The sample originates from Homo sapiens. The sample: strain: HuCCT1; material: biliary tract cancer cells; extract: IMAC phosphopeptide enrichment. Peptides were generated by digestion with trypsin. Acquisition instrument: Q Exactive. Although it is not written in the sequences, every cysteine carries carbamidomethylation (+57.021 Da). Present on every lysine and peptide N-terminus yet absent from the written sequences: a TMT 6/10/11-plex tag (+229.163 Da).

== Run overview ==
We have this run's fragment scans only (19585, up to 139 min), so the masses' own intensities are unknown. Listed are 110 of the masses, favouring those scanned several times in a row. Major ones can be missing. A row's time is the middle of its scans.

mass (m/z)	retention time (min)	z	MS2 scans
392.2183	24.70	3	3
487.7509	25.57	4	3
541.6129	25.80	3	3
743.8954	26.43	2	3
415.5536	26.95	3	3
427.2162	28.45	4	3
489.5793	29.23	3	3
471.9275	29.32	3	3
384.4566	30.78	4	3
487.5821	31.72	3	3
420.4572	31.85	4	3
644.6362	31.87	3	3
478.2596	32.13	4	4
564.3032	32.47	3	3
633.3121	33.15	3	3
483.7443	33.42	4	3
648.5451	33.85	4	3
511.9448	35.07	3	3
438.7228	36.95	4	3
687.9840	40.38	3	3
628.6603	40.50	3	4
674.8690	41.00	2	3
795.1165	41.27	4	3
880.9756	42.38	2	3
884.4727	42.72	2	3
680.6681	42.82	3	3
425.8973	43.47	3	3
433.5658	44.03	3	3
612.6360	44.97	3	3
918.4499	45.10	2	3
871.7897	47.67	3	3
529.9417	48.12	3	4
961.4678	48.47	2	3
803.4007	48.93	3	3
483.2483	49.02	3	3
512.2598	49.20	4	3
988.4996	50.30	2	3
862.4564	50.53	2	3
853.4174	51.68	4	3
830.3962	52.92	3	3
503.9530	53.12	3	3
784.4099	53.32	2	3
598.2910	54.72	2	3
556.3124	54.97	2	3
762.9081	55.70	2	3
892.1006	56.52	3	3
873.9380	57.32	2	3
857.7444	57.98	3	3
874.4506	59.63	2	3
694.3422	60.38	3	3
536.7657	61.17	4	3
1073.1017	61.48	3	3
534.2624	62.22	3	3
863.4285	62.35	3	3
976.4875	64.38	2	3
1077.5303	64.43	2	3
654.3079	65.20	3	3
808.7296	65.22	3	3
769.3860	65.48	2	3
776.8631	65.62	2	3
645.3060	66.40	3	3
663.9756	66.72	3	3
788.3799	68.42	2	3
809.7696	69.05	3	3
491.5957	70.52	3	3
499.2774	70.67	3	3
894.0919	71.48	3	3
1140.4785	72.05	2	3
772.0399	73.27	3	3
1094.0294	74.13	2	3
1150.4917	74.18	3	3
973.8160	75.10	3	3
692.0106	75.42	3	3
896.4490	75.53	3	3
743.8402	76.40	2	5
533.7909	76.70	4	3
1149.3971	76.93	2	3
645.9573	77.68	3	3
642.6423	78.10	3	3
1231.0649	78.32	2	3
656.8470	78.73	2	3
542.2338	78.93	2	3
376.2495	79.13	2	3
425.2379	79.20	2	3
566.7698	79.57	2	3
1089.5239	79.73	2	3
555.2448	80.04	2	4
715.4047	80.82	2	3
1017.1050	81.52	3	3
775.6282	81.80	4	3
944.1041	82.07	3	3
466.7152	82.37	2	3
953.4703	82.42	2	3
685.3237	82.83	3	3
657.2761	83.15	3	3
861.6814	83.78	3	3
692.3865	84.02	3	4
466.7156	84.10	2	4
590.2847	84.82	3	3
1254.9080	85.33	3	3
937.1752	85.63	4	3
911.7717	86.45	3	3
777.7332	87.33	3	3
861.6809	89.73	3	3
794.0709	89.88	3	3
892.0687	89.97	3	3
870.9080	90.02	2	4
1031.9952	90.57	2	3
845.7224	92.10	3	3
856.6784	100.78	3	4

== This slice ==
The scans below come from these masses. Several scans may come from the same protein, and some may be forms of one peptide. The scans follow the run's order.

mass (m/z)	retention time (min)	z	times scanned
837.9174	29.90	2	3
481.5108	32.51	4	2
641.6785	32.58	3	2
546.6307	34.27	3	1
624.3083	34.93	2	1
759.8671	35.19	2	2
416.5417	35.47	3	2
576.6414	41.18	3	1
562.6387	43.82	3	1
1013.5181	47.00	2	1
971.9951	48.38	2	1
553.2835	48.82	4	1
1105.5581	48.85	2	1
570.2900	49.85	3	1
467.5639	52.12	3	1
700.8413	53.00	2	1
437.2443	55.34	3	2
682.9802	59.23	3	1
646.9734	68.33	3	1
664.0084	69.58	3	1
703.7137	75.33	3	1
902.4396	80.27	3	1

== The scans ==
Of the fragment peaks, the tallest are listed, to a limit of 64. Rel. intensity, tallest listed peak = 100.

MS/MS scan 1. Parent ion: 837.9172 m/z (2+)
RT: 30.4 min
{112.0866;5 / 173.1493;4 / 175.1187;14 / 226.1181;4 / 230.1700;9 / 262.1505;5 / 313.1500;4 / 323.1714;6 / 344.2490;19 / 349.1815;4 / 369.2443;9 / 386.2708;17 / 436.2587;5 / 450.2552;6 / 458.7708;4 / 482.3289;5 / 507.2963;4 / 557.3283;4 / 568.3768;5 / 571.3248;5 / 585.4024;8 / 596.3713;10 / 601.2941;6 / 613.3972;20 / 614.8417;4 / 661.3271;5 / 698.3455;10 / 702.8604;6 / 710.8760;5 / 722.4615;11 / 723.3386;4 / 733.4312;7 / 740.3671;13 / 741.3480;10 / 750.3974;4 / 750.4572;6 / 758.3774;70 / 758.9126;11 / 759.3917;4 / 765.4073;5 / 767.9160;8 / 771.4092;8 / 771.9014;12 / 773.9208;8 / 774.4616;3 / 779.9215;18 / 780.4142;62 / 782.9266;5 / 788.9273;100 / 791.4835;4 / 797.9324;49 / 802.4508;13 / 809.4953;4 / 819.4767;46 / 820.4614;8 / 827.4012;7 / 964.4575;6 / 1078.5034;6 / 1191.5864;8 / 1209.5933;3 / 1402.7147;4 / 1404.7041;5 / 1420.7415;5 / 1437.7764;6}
Peptide call: RLNHS(ph)PPQSSSR
ID confidence: 0.99
From: RNA-binding protein 26 (RBM26, Q5T8P6)
Peak labels: 112.09 = imm(R-17); 175.12 = y1; 226.12 = internal PQ; 230.17 = whole tag; 262.15 = y2; 313.15 = internal PQS; 323.17 = internal PPQ; 349.18 = y3; 386.27 = b1; 458.77 = b6-98(2+); 482.33 = b2-17; 507.30 = b7-98(2+); 571.32 = b8-98(2+); 585.40 = a3; 596.37 = b3-17; 613.40 = b3; 614.84 = b9-98(2+); 661.33 = y6; 698.35 = b10-18(2+); 722.46 = a4; 733.43 = b4-17; 740.37 = y7-18; 741.35 = y7-17; 750.46 = b4; 758.38 = y7; 788.93 = p-98(2+); 819.48 = b5-98; 827.40 = y8-98; 964.46 = y9-98; 1078.50 = y10-98; 1191.59 = y11-98

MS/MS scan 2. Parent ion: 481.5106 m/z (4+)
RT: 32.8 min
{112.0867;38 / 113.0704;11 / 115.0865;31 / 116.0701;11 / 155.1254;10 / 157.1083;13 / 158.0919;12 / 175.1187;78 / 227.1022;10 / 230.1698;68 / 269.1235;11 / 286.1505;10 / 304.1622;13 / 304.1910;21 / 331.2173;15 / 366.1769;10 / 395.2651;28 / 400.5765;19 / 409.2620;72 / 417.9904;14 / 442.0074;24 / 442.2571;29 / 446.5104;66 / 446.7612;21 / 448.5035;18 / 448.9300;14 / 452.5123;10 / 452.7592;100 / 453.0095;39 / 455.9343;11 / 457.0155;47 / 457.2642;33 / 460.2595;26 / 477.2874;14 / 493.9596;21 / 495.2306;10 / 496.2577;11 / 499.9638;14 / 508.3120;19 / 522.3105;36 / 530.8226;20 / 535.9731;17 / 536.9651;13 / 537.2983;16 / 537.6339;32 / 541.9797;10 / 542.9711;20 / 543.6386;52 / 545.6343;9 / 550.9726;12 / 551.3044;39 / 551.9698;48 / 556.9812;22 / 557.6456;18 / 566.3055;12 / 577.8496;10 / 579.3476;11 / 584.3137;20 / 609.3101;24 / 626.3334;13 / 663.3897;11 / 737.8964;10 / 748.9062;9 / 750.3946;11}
Peptide call: TEKPERPS(ph)RER
ID confidence: 0.99
From: Kinesin-like protein KIF23 (KIF23, Q02241)
Peak labels: 112.09 = imm(R-17); 157.11 = y1-18; 158.09 = y1-17; 175.12 = y1; 230.17 = whole tag; 286.15 = y2-18; 304.16 = y2; 331.22 = b1; 400.58 = b6(3+); 409.26 = b3(2+); 457.02 = p-98(4+); 457.26 = p-98(4+) M+1; 460.26 = b2; 522.31 = b5(2+); 626.33 = y5-98

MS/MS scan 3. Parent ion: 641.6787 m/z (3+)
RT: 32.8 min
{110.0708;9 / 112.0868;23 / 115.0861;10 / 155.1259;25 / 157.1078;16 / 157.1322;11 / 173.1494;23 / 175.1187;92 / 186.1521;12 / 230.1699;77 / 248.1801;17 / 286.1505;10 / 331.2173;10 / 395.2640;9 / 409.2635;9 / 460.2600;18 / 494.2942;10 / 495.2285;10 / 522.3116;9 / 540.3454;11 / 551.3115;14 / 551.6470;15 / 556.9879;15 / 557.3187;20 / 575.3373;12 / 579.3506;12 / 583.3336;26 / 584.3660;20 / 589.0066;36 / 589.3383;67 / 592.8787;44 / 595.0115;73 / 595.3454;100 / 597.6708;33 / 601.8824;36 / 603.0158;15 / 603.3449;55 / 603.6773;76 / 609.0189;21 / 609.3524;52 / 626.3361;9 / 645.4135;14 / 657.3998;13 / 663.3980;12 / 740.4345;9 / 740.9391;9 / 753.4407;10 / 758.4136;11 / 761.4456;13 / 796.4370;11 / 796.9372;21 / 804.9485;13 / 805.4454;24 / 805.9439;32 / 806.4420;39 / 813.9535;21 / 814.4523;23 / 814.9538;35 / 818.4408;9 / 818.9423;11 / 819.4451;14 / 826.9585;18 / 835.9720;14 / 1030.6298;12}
The same neutral mass as scan 2, at another charge and at about the same time. Shared peaks include scan 2's b1, b2, b3(2+), b5(2+) and y1.
Peptide call: TEKPERPS(ph)RER
ID confidence: 0.90
From: Kinesin-like protein KIF23 (KIF23, Q02241)
Peak labels: 112.09 = imm(R-17); 157.11 = y1-18; 175.12 = y1; 230.17 = whole tag; 286.15 = y2-18; 331.22 = b1; 409.26 = b3(2+); 460.26 = b2; 522.31 = b5(2+); 609.02 = p-98(3+); 626.34 = y5-98; 761.45 = b9-98(2+)

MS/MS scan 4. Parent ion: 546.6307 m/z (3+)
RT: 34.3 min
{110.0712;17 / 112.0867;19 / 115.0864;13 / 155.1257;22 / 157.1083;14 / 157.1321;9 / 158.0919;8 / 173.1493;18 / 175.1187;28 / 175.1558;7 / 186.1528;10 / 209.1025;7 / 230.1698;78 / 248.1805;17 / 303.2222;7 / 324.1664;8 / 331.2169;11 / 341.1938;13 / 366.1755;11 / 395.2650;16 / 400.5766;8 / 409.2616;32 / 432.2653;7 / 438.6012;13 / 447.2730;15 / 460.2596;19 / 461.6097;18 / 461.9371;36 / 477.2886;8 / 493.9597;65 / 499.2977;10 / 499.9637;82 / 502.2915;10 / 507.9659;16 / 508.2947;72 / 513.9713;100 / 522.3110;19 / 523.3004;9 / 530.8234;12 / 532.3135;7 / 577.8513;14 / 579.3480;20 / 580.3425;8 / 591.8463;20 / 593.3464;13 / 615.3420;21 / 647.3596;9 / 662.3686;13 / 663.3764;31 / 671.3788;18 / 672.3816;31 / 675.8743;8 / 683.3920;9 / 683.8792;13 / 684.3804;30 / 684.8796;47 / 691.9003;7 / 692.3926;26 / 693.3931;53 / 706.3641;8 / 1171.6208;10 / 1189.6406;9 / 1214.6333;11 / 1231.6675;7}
Against scan 2, the neutral mass is about 285.14 Da lighter. Recurring here: that scan's b1, b2, b3(2+), b5(2+) and y1.
Peptide call: TEKPERPS(ph)R
ID confidence: 0.99
From: Kinesin-like protein KIF23 (KIF23, Q02241)
Peak labels: 112.09 = imm(R-17); 157.11 = y1-18; 158.09 = y1-17; 175.12 = y1; 230.17 = whole tag; 303.22 = a1; 331.22 = b1; 341.19 = y3-98; 409.26 = b3(2+); 432.27 = a2; 460.26 = b2; 513.97 = p-98(3+); 522.31 = b5(2+); 591.85 = b6-17(2+); 683.39 = b8-98(2+)

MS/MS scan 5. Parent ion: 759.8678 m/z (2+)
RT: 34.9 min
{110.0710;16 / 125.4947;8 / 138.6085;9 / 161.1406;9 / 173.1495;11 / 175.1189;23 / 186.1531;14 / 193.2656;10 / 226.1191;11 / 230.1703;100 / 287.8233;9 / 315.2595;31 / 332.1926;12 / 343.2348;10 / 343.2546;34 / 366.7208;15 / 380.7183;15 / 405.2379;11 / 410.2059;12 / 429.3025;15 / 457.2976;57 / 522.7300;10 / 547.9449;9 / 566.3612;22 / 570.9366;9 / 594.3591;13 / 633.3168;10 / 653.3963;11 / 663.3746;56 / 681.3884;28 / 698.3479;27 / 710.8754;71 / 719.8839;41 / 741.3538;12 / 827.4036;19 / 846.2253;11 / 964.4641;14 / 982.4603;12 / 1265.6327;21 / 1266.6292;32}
Relative to scan 1, the neutral mass is about 156.10 Da lighter. Recurring here: scan 1's y1. Moved by the same mass: scan 1's b3 to 457.30 (b2 here), b4 to 594.36 (b3 here).
Peptide call: LNHS(ph)PPQSSSR
ID confidence: 0.65
Close rivals: LNHSPPQSSS(ph)R [0.15]; LNHSPPQS(ph)SSR [0.10]; LNHSPPQSS(ph)SR [0.10]
The peaks do not settle the modification site.
From: RNA-binding protein 26 (RBM26, Q5T8P6)
Peak labels for the leading candidate: 110.07 = imm(H); 175.12 = y1; 226.12 = internal PQ; 230.17 = whole tag; 315.26 = a1; 343.25 = b1; 380.72 = b5-98(2+); 410.21 = internal PPQS; 429.30 = a2; 457.30 = b2; 566.36 = a3; 594.36 = b3; 663.37 = b4-98; 710.88 = p-98(2+); 741.35 = y7-17; 827.40 = y8-98; 964.46 = y9-98

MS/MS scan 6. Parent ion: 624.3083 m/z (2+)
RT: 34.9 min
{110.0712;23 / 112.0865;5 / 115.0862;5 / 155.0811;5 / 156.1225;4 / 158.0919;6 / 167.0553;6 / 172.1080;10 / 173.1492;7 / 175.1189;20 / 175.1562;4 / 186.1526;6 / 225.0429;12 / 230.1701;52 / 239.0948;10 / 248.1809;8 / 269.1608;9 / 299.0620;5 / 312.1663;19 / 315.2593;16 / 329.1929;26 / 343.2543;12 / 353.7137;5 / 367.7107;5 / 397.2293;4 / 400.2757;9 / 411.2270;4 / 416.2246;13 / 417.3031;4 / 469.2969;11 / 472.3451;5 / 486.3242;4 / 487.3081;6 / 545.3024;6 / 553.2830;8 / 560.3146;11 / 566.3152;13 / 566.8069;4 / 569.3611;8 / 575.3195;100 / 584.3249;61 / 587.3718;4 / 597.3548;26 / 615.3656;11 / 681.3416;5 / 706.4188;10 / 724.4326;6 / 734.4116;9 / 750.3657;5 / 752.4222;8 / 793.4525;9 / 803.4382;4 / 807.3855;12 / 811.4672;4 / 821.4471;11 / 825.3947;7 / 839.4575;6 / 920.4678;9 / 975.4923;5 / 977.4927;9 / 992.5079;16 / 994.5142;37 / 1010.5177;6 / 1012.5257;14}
Peptide call: LGS(ph)QHSPGR
ID confidence: 0.95
From: Abl interactor 1 (ABI1, Q8IZP0)
Peak labels: 110.07 = imm(H); 112.09 = imm(R-17); 155.08 = internal PG; 158.09 = y1-17; 175.12 = y1; 230.17 = whole tag; 312.17 = y3-17; 315.26 = a1; 329.19 = y3; 343.25 = b1; 367.71 = b5-98(2+); 400.28 = b2; 411.23 = b6-98(2+); 416.22 = y4; 469.30 = b3-98; 553.28 = y5; 575.32 = p-98(2+); 597.35 = b4-98; 681.34 = y6; 734.41 = b5-98; 750.37 = y7-98; 807.39 = y8-98; 821.45 = b6-98

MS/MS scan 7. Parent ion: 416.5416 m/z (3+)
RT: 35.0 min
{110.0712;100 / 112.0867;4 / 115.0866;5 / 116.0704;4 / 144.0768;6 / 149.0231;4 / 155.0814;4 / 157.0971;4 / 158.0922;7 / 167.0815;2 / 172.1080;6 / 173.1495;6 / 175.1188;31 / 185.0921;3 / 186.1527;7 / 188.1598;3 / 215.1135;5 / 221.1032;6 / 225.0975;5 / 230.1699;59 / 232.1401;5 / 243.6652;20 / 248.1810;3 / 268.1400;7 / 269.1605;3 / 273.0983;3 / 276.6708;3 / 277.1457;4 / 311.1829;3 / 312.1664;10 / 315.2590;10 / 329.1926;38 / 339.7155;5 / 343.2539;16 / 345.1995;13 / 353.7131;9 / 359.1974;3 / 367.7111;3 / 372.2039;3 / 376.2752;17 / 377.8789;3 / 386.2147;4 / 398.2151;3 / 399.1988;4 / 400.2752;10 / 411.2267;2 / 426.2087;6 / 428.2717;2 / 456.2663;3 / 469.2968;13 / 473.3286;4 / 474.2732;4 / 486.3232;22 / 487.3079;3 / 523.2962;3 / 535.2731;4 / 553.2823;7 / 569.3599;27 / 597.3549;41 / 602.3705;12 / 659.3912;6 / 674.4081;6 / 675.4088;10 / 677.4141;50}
Same neutral mass as scan 6, in a different charge state and at about the same time. Shared peaks include that scan's b1, b2, y1, y3 and y5.
Peptide call: LGS(ph)QHSPGR
ID confidence: 0.98
From: Abl interactor 1 (ABI1, Q8IZP0)
Peak labels: 110.07 = imm(H); 112.09 = imm(R-17); 155.08 = internal PG; 157.10 = internal SP-28; 158.09 = y1-17; 167.08 = internal SP-18; 175.12 = y1; 185.09 = internal SP; 215.11 = y2-17; 225.10 = internal HS; 230.17 = whole tag; 232.14 = y2; 268.14 = y5-18(2+); 277.15 = y5(2+); 311.18 = y3-18; 312.17 = y3-17; 315.26 = a1; 329.19 = y3; 343.25 = b1; 367.71 = b5-98(2+); 398.22 = y4-18; 399.20 = y4-17; 400.28 = b2; 411.23 = b6-98(2+); 469.30 = b3-98; 535.27 = y5-18; 553.28 = y5; 597.35 = b4-98

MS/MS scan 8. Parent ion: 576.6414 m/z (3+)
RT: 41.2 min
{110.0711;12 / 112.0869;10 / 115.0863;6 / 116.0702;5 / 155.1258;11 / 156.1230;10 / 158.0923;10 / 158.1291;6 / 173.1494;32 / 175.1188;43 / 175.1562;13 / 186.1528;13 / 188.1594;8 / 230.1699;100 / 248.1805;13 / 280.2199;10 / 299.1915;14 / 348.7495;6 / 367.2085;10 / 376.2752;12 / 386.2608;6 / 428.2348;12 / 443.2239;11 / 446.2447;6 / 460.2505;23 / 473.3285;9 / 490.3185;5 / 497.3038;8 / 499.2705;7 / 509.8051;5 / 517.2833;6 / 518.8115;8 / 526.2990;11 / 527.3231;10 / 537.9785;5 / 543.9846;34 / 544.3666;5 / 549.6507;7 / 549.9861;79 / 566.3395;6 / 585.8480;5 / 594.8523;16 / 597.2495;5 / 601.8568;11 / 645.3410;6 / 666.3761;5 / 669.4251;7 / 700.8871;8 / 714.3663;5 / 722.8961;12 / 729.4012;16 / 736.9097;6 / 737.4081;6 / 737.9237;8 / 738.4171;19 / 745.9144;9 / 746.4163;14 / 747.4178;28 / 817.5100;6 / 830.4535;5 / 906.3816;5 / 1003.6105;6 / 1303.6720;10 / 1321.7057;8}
Peptide call: S(ph)EAQSVKPSTR
ID confidence: 0.98
From: Oxysterol-binding protein-related protein 8 (OSBPL8, Q9BZF1)
Peak labels: 112.09 = imm(R-17); 158.09 = y1-17; 175.12 = y1; 230.17 = whole tag; 428.23 = b2-98; 443.22 = y4-17; 460.25 = y4; 499.27 = b3-98; 543.98 = p-98(3+); 544.37 = internal SVK; 566.34 = y8(2+); 585.85 = b7-98(2+); 597.25 = b3; 601.86 = y9(2+); 666.38 = y10(2+); 714.37 = b5-98; 817.51 = y5; 1003.61 = y7

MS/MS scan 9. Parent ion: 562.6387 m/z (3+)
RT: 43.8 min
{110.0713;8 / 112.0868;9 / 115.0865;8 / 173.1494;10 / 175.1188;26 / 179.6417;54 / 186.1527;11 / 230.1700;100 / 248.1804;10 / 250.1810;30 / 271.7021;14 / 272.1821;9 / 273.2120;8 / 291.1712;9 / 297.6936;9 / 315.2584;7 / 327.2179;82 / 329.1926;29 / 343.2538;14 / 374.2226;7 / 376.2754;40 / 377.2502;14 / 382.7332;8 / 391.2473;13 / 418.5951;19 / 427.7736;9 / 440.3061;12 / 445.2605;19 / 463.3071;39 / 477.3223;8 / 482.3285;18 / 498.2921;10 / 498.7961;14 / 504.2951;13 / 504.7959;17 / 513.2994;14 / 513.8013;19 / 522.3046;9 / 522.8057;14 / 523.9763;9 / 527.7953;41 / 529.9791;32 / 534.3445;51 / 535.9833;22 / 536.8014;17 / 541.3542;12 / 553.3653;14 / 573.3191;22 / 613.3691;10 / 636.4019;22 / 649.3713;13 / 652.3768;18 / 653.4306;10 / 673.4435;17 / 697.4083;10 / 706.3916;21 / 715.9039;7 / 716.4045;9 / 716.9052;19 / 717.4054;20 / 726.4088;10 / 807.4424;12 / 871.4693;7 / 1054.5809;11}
Peptide call: IRAT(ph)QTGDASK
ID confidence: 0.99
From: Filamin-B (FLNB, O75369)
Peak labels: 112.09 = imm(R-17); 230.17 = whole tag; 250.18 = b2(2+); 315.26 = a1; 327.22 = b4-98(2+); 343.25 = b1; 376.28 = y1; 391.25 = b5-98(2+); 463.31 = y2; 482.33 = b2-17; 527.80 = b8-98(2+); 529.98 = p-98(3+); 534.34 = y3; 553.37 = b3-17; 649.37 = y4; 653.43 = b4-98; 706.39 = y5; 807.44 = y6; 1054.58 = b8-98

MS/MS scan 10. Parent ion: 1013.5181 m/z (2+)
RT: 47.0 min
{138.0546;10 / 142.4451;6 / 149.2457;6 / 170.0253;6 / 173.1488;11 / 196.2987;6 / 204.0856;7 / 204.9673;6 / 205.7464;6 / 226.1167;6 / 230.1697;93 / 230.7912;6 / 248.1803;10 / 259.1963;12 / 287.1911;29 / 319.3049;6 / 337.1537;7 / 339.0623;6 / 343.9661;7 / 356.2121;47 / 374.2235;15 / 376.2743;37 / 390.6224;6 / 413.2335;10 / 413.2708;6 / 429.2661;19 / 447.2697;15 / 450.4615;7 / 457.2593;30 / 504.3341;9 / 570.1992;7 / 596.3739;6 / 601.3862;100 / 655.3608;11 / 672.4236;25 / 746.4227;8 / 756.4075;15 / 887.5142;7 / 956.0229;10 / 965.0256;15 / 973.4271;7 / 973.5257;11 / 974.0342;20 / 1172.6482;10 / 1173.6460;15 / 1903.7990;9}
Peptide call: GST(ph)PTTPTSSQAPQK
ID confidence: 0.70
Close rivals: GSTPTT(ph)PTSSQAPQK [0.15]; GSTPT(ph)TPTSSQAPQK [0.10]; GS(ph)TPTTPTSSQAPQK [0.05]
The peaks do not settle the modification site.
From: Nuclear pore complex protein Nup214 (NUP214, P35658)
Peak labels for the leading candidate: 226.12 = internal PQ; 230.17 = whole tag; 259.20 = a1; 287.19 = b1; 356.21 = b2-18; 374.22 = b2; 376.27 = y1; 457.26 = b3-98; 504.33 = y2; 601.39 = y3; 655.36 = b5-98; 672.42 = y4; 756.41 = b6-98; 887.51 = y6; 1172.65 = y9

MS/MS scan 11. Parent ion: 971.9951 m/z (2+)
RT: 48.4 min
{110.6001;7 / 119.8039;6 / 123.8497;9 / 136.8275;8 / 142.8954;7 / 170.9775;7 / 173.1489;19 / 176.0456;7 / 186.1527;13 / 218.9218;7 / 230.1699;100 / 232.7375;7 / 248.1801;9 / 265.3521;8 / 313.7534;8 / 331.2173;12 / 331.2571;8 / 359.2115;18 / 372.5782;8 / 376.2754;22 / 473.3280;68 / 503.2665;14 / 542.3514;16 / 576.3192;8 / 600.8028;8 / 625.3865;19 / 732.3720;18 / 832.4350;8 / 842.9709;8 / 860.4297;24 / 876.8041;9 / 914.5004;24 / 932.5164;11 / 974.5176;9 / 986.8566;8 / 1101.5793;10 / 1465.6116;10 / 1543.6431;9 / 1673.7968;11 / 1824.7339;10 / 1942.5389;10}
Peptide call: EGSTQQLQTTS(ph)PK
ID confidence: 0.95
From: RNA-binding protein 26 (RBM26, Q5T8P6)
Peak labels: 230.17 = whole tag; 331.22 = a1; 359.21 = b1; 376.28 = y1; 473.33 = y2; 503.27 = b3; 542.35 = y3-98; 732.37 = b5; 832.44 = a6; 860.43 = b6; 1101.58 = b8

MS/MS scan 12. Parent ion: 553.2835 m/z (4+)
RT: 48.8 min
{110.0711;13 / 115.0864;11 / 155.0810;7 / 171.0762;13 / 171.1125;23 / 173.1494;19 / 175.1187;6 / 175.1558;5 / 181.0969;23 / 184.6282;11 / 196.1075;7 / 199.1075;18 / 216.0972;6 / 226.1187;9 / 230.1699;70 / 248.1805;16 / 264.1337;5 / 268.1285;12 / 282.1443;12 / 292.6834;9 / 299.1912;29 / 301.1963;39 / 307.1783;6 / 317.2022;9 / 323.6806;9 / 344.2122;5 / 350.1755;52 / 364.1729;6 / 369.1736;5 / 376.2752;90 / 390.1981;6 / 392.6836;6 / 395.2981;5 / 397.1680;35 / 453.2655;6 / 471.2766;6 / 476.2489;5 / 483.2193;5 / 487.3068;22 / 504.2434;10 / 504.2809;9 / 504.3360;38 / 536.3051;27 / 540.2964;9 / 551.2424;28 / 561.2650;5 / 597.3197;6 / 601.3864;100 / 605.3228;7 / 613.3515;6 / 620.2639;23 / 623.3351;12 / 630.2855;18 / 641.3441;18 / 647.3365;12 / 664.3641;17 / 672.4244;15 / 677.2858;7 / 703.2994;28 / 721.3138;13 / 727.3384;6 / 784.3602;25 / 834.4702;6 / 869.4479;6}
Peptide call: S(ph)PGSTPTTPTSSQAPQK
ID confidence: 0.98
From: Nuclear pore complex protein Nup214 (NUP214, P35658)
Peak labels: 155.08 = internal PG; 171.11 = internal TP-28; 181.10 = internal TP-18; 199.11 = internal TP; 216.10 = internal SQ; 226.12 = internal PQ; 230.17 = whole tag; 292.68 = y3-17(2+); 301.20 = y3(2+); 369.17 = a1; 376.28 = y1; 397.17 = b1; 453.27 = b3-98; 487.31 = y2-17; 504.34 = y2; 540.30 = b4-98; 551.24 = b3; 601.39 = y3; 620.26 = b4-18; 641.34 = b5-98; 672.42 = y4; 721.31 = b5-18

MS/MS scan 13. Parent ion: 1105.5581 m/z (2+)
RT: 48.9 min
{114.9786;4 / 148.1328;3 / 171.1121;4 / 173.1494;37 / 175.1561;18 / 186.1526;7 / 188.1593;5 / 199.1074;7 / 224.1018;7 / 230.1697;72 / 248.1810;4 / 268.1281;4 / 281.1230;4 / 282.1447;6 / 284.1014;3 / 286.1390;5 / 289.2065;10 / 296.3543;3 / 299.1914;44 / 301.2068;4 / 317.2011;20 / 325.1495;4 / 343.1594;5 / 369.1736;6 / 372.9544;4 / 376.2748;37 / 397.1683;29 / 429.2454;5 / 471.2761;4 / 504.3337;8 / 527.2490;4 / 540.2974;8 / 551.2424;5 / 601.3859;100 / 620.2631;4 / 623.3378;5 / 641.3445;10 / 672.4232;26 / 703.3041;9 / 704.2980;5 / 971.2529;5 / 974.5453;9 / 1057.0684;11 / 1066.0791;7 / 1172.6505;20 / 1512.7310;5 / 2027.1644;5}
Same neutral mass as scan 12, at another charge and at about the same time. The peaks in common include that scan's b1, b3, y1, y2, y3 and y4.
Peptide call: S(ph)PGSTPTTPTSSQAPQK
ID confidence: 0.95
From: Nuclear pore complex protein Nup214 (NUP214, P35658)
Peak labels: 171.11 = internal TP-28; 199.11 = internal TP; 230.17 = whole tag; 268.13 = internal STP-18; 286.14 = internal STP; 343.16 = internal PGST; 369.17 = a1; 376.27 = y1; 397.17 = b1; 504.33 = y2; 540.30 = b4-98; 551.24 = b3; 601.39 = y3; 620.26 = b4-18; 641.34 = b5-98; 672.42 = y4; 974.55 = y7; 1172.65 = y9

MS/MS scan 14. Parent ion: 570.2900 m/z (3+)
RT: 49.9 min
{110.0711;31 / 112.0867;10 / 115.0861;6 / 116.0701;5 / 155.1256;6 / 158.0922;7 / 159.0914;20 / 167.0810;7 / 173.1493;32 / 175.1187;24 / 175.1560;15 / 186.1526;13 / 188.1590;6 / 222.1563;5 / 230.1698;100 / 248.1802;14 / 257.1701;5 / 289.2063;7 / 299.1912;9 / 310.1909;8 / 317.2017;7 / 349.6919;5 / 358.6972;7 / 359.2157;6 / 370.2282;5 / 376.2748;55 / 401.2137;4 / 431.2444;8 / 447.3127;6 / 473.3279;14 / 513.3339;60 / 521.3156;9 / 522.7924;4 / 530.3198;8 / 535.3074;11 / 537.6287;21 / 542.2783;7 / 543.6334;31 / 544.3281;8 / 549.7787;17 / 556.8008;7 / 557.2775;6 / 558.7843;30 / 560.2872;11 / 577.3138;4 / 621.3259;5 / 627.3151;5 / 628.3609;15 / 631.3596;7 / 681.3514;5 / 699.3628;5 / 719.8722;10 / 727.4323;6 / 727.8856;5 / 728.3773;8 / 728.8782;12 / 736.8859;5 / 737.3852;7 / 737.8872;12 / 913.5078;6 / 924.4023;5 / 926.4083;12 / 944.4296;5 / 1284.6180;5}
Peptide call: S(ph)AGDRWVDHK
ID confidence: 0.99
From: Kinesin-like protein KIF23 (KIF23, Q02241)
Peak labels: 110.07 = imm(H); 112.09 = imm(R-17); 159.09 = imm(W); 230.17 = whole tag; 257.17 = y2(2+); 349.69 = b5-98(2+); 370.23 = b2-98; 376.27 = y1; 513.33 = y2; 535.31 = y6(2+); 537.63 = p-98(3+); 542.28 = b4-98; 549.78 = b8-98(2+); 621.33 = y8(2+); 628.36 = y3; 727.43 = y4; 913.51 = y5

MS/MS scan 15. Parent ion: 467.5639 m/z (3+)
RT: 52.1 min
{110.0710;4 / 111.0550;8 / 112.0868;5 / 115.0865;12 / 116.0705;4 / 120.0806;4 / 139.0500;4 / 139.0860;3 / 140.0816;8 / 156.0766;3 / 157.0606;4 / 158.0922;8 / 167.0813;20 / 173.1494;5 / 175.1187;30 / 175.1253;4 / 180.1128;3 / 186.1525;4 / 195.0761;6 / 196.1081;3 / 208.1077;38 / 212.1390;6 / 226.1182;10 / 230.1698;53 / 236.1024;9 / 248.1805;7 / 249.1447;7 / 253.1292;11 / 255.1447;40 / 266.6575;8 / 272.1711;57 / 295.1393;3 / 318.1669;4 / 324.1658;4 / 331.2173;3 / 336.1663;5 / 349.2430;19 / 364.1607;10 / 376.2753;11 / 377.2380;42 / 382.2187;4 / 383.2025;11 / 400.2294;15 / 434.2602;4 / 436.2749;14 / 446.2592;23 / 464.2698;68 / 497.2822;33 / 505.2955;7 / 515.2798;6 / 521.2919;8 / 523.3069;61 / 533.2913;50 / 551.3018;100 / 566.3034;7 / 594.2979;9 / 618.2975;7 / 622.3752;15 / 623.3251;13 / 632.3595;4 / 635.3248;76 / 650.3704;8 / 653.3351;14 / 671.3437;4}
Peptide call: FSSVSS(ph)PQPR
ID confidence: 0.90
Close rivals: FSSVS(ph)SPQPR [0.05]
The peaks do not settle the modification site.
From: NHS-like protein 3 (NHSL3, Q9P206)
Peak labels for the leading candidate: 112.09 = imm(R-17); 120.08 = imm(F); 158.09 = y1-17; 175.12 = y1; 226.12 = internal PQ; 230.17 = whole tag; 249.14 = y4(2+); 255.14 = y2-17; 272.17 = y2; 349.24 = a1; 377.24 = b1; 382.22 = y3-18; 383.20 = y3-17; 400.23 = y3; 436.27 = a2; 446.26 = b2-18; 464.27 = b2; 497.28 = y4; 523.31 = a3; 533.29 = b3-18; 551.30 = b3; 566.30 = y5-98; 622.38 = a4; 632.36 = b4-18; 650.37 = b4; 653.34 = y6-98

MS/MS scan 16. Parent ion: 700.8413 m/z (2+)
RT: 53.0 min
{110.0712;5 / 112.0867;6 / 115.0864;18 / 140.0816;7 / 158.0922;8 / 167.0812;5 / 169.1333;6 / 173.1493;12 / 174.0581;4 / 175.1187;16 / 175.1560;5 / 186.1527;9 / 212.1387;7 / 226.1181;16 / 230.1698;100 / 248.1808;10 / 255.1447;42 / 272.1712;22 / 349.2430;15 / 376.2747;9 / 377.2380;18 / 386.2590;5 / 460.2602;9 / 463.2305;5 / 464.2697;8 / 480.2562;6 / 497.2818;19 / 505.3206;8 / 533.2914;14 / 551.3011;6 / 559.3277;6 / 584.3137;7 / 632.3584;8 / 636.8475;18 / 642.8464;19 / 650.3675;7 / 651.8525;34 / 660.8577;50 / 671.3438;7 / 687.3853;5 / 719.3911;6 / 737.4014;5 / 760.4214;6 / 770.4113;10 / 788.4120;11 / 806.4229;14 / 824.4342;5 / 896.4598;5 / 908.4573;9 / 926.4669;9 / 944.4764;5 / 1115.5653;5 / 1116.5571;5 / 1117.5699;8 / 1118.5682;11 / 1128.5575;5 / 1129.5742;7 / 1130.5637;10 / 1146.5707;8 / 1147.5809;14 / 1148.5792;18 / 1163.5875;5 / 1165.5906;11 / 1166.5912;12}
Peptide call: FSS(ph)VSSPQPR
ID confidence: 0.45
Close rivals: FSSVSS(ph)PQPR [0.40]; FSSVS(ph)SPQPR [0.15]
The peaks do not settle the modification site.
From: NHS-like protein 3 (NHSL3, Q9P206)
Peak labels for the leading candidate: 112.09 = imm(R-17); 158.09 = y1-17; 175.12 = y1; 230.17 = whole tag; 255.14 = y2-17; 272.17 = y2; 349.24 = a1; 377.24 = b1; 464.27 = b2; 480.26 = y4-17; 497.28 = y4; 533.29 = b3-98; 584.31 = y5; 632.36 = b4-98; 651.85 = p-98(2+); 671.34 = y6; 719.39 = b5-98; 770.41 = y7; 806.42 = b6-98; 926.47 = y9-98

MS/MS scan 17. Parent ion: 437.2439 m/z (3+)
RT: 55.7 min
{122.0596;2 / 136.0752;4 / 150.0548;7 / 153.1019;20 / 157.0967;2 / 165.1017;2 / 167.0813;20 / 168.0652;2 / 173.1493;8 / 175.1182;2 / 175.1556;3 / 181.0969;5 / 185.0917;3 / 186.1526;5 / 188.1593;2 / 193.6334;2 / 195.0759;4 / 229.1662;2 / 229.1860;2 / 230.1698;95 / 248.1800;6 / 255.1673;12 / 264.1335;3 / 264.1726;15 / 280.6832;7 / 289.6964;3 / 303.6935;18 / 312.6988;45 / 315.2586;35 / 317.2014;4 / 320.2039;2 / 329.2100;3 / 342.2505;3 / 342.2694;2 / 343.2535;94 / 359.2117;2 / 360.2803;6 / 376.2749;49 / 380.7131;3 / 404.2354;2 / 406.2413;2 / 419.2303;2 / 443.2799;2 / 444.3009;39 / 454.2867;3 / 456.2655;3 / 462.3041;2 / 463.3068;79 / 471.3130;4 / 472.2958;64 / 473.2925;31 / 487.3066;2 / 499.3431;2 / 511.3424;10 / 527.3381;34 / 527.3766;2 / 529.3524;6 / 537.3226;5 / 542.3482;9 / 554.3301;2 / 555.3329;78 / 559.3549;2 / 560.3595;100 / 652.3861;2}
Peptide call: LET(ph)PPSK
ID confidence: 0.99
From: Nuclear pore complex protein Nup214 (NUP214, P35658)
Peak labels: 157.10 = internal PS-28; 167.08 = internal PS-18; 185.09 = internal PS; 230.17 = whole tag; 280.68 = y3(2+); 315.26 = a1; 320.20 = y4-18(2+); 329.21 = y4(2+); 343.25 = b1; 376.27 = y1; 444.30 = a2; 454.29 = b2-18; 463.31 = y2; 472.30 = b2; 542.35 = y3-18; 555.33 = b3-98; 560.36 = y3; 652.39 = b4-98

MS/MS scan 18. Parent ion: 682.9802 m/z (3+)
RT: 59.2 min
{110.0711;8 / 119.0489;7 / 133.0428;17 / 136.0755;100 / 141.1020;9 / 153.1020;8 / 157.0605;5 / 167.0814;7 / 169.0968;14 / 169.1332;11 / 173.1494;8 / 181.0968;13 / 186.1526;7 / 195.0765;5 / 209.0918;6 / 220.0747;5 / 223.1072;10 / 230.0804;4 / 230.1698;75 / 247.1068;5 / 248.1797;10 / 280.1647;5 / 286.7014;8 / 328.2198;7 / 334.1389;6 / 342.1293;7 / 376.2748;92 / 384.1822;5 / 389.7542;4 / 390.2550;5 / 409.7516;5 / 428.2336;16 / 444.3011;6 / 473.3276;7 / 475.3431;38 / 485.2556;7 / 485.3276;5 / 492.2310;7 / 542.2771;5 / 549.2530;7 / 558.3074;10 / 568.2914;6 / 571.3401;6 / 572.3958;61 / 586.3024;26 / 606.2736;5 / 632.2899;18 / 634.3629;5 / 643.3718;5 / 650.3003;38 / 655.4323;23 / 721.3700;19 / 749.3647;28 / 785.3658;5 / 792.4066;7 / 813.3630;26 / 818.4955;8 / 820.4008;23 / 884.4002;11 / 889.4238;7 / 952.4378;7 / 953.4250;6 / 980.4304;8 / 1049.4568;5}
Peptide call: M(ox)DGTYACSYT(ph)PVK
ID confidence: 0.99
From: Filamin-B (FLNB, O75369)
Peak labels: 133.04 = imm(C(cam)); 136.08 = imm(Y); 230.17 = whole tag; 286.70 = y3(2+); 328.22 = y4-98(2+); 376.27 = y1; 409.75 = y5-98(2+); 428.23 = b2-64; 475.34 = y2; 485.26 = b3-64; 492.23 = b2; 549.25 = b3; 572.40 = y3; 586.30 = b4-64; 632.29 = b4-18; 650.30 = b4; 655.43 = y4-98; 749.36 = b5-64; 785.37 = a5; 813.36 = b5; 818.50 = y5-98; 820.40 = b6-64; 884.40 = b6; 980.43 = b7-64

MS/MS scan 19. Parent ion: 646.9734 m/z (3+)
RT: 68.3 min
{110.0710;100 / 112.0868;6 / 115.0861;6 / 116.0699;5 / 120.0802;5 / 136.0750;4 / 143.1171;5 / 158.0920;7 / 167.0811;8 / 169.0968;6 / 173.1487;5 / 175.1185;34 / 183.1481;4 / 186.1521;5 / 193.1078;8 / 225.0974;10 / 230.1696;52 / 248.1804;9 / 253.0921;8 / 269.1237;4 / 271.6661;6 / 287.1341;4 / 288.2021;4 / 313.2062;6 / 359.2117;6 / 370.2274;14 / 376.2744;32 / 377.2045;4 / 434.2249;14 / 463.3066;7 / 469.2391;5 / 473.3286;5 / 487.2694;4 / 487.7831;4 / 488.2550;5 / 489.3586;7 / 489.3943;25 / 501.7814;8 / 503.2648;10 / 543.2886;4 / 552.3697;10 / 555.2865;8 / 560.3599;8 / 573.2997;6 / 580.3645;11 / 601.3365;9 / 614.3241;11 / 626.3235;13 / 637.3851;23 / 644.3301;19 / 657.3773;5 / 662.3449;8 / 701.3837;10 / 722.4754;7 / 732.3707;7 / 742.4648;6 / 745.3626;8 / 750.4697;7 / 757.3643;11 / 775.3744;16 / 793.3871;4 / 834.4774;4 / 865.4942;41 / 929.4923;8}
Peptide call: M(ox)GPLGLDHMAS(ph)SIER
ID confidence: 0.55
Close rivals: M(ox)GPLGLDHMASS(ph)IER [0.40]
The peaks do not settle the modification site.
From: Heterogeneous nuclear ribonucleoprotein M (HNRNPM, P52272)
Peak labels for the leading candidate: 110.07 = imm(H); 112.09 = imm(R-17); 158.09 = y1-17; 175.12 = y1; 230.17 = whole tag; 287.13 = y2-17; 370.23 = b2-64; 377.20 = b1; 434.22 = b2; 573.30 = y5-98; 580.36 = b4-64; 637.39 = b5-64; 644.33 = y6-98; 701.38 = b5; 750.47 = b6-64; 775.37 = y7-98; 865.49 = b7-64; 929.49 = b7

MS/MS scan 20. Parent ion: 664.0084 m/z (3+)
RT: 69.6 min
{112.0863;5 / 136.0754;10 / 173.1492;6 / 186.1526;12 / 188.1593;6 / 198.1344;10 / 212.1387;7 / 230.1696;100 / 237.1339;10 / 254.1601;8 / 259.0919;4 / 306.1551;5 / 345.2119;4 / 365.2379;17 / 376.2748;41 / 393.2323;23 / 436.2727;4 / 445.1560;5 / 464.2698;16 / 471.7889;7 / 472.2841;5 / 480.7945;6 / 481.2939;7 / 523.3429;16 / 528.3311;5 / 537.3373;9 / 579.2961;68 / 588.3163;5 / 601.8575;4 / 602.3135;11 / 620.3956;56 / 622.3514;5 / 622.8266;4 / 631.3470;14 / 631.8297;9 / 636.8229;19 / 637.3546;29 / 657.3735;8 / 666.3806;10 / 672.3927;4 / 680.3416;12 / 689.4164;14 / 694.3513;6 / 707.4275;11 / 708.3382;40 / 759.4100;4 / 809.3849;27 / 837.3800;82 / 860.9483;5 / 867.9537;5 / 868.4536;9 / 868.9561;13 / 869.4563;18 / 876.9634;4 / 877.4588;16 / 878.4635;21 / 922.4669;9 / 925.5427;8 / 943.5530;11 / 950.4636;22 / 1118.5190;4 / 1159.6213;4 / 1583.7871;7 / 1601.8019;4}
Peptide call: YADEEIPRS(ph)PFK
ID confidence: 0.99
From: Filamin-B (FLNB, O75369)
Peak labels: 112.09 = imm(R-17); 136.08 = imm(Y); 230.17 = whole tag; 254.16 = internal PR; 259.09 = internal EE; 345.21 = y4-98(2+); 365.24 = a1; 376.27 = y1; 393.23 = b1; 436.27 = a2; 445.16 = internal ADEE; 464.27 = b2; 471.79 = y6-98(2+); 523.34 = y2; 528.33 = y7-98(2+); 579.30 = b3; 602.31 = b8(2+); 620.40 = y3; 631.35 = p-98(3+); 636.82 = b9-98(2+); 657.37 = y9-98(2+); 680.34 = a4; 689.42 = y4-98; 708.34 = b4; 809.38 = a5; 837.38 = b5; 922.47 = a6; 950.46 = b6

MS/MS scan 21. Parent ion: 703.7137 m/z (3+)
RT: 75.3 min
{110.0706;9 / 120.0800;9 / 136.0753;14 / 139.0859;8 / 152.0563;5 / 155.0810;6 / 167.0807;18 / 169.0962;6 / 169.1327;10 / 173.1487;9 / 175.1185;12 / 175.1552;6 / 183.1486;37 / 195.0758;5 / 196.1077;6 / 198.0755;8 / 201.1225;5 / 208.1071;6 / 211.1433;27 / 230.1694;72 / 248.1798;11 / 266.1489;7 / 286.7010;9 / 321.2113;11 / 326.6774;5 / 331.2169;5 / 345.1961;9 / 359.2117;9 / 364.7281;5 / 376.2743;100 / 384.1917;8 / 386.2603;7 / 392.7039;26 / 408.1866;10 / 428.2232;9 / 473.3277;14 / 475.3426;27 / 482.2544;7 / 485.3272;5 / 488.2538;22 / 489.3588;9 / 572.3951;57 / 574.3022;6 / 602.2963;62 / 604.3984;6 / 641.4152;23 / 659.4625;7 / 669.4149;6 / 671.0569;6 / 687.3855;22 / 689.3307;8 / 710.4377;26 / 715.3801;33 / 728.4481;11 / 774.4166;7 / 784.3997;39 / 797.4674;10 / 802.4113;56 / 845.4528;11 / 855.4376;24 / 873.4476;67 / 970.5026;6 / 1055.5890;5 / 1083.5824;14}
Peptide call: EENISAPLISSS(ph)PVK
ID confidence: 0.95
From: FERM domain-containing protein 3 (FRMD3, A2A2Y4)
Peak labels: 169.10 = internal AP; 183.15 = internal PL-28; 201.12 = internal IS; 211.14 = internal PL; 230.17 = whole tag; 286.70 = y3(2+); 321.21 = y4-98(2+); 331.22 = a1; 359.21 = b1; 364.73 = y5-98(2+); 376.27 = y1; 475.34 = y2; 488.25 = b2; 572.40 = y3; 574.30 = a3; 602.30 = b3; 641.42 = y4-98; 671.06 = p-98(3+); 687.39 = a4; 715.38 = b4; 728.45 = y5-98; 774.42 = a5; 784.40 = b5-18; 802.41 = b5; 845.45 = a6; 855.44 = b6-18; 873.45 = b6; 970.50 = b7; 1055.59 = a8; 1083.58 = b8

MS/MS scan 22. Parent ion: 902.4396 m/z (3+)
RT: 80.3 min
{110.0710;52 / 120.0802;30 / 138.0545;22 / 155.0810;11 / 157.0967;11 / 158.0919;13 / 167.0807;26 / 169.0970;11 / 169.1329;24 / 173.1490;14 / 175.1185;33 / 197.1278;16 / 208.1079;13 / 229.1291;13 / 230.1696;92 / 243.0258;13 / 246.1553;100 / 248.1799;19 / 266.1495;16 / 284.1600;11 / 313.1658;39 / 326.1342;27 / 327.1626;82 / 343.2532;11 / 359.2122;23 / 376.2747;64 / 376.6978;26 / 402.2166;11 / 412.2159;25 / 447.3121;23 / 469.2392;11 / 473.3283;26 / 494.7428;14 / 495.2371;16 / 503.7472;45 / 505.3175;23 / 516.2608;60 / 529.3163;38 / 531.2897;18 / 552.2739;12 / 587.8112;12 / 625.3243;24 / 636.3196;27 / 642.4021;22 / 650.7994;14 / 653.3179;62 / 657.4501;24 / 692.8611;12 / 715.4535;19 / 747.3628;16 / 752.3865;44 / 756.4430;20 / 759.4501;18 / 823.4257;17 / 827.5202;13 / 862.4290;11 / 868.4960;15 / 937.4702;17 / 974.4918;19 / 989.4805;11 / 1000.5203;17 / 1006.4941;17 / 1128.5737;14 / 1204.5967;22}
Peptide call: N(deam)GNHVANS(ph)PVSIMVVQSEIGDAR selected as M+1
ID confidence: 0.40
From: Filamin-B (FLNB, O75369), if the peptide is right
Peak labels: 110.07 = imm(H); 158.09 = y1-17; 169.13 = internal PV-28; 175.12 = y1; 197.13 = internal PV; 229.13 = y2-17; 230.17 = whole tag; 246.16 = y2; 266.15 = y5(2+); 284.16 = internal PVS; 327.16 = b4(2+); 376.70 = b5(2+); 402.22 = b2; 412.22 = b6(2+); 469.24 = b7(2+); 503.75 = b8-98(2+); 516.26 = b3; 531.29 = y5; 552.27 = b9-98(2+); 625.32 = a4; 650.80 = b10(2+); 653.32 = b4; 747.36 = y7; 752.39 = b5; 823.43 = b6; 937.47 = b7; 974.49 = y9; 1006.49 = b8-98; 1204.60 = y11

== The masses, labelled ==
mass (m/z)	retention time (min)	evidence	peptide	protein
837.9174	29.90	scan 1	RLNHS(ph)PPQSSSR	RBM26
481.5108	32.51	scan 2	TEKPERPS(ph)RER	KIF23
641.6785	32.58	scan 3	TEKPERPS(ph)RER	KIF23
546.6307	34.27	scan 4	TEKPERPS(ph)R	KIF23
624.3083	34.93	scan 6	LGS(ph)QHSPGR	ABI1
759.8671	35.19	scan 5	LNHS(ph)PPQSSSR (site uncertain)	RBM26
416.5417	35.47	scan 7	LGS(ph)QHSPGR	ABI1
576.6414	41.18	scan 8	S(ph)EAQSVKPSTR	OSBPL8
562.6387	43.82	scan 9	IRAT(ph)QTGDASK	FLNB
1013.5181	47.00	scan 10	GST(ph)PTTPTSSQAPQK (site uncertain)	NUP214
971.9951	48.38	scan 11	EGSTQQLQTTS(ph)PK	RBM26
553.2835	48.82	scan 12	S(ph)PGSTPTTPTSSQAPQK	NUP214
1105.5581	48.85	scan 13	S(ph)PGSTPTTPTSSQAPQK	NUP214
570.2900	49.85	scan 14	S(ph)AGDRWVDHK	KIF23
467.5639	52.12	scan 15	FSSVSS(ph)PQPR (site uncertain)	NHSL3
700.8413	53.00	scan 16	FSS(ph)VSSPQPR (site uncertain)	NHSL3
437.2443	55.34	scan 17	LET(ph)PPSK	NUP214
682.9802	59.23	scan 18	M(ox)DGTYACSYT(ph)PVK	FLNB
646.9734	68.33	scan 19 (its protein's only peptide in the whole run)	M(ox)GPLGLDHMAS(ph)SIER (site uncertain)	HNRNPM (rests on one peptide)
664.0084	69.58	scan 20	YADEEIPRS(ph)PFK	FLNB
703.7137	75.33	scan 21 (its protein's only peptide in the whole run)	EENISAPLISSS(ph)PVK	FRMD3 (rests on one peptide)
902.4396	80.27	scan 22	N(deam)GNHVANS(ph)PVSIMVVQSEIGDAR selected as M+1 (only a guess)	FLNB, if the peptide is right

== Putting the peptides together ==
- Scans 1, 5 and 11: 3 peptides of RNA-binding protein 26 (RBM26, Q5T8P6). These scans cover residues 123-134 and 606-618 of its 1007 residues.
- Scans 2, 3, 4 and 14: 3 peptides of Kinesin-like protein KIF23 (KIF23, Q02241). These scans cover residues 663-673 and 814-823 of its 960 residues.
- Scans 9, 18 and 20: 3 peptides of Filamin-B (FLNB, O75369). These scans cover residues 700-712, 1497-1508 and 1606-1616 of its 2602 residues. Scan 22 may belong here too.
- Scans 10, 12, 13 and 17: 3 peptides of Nuclear pore complex protein Nup214 (NUP214, P35658). These scans cover residues 430-446 and 1310-1316 of its 2090 residues.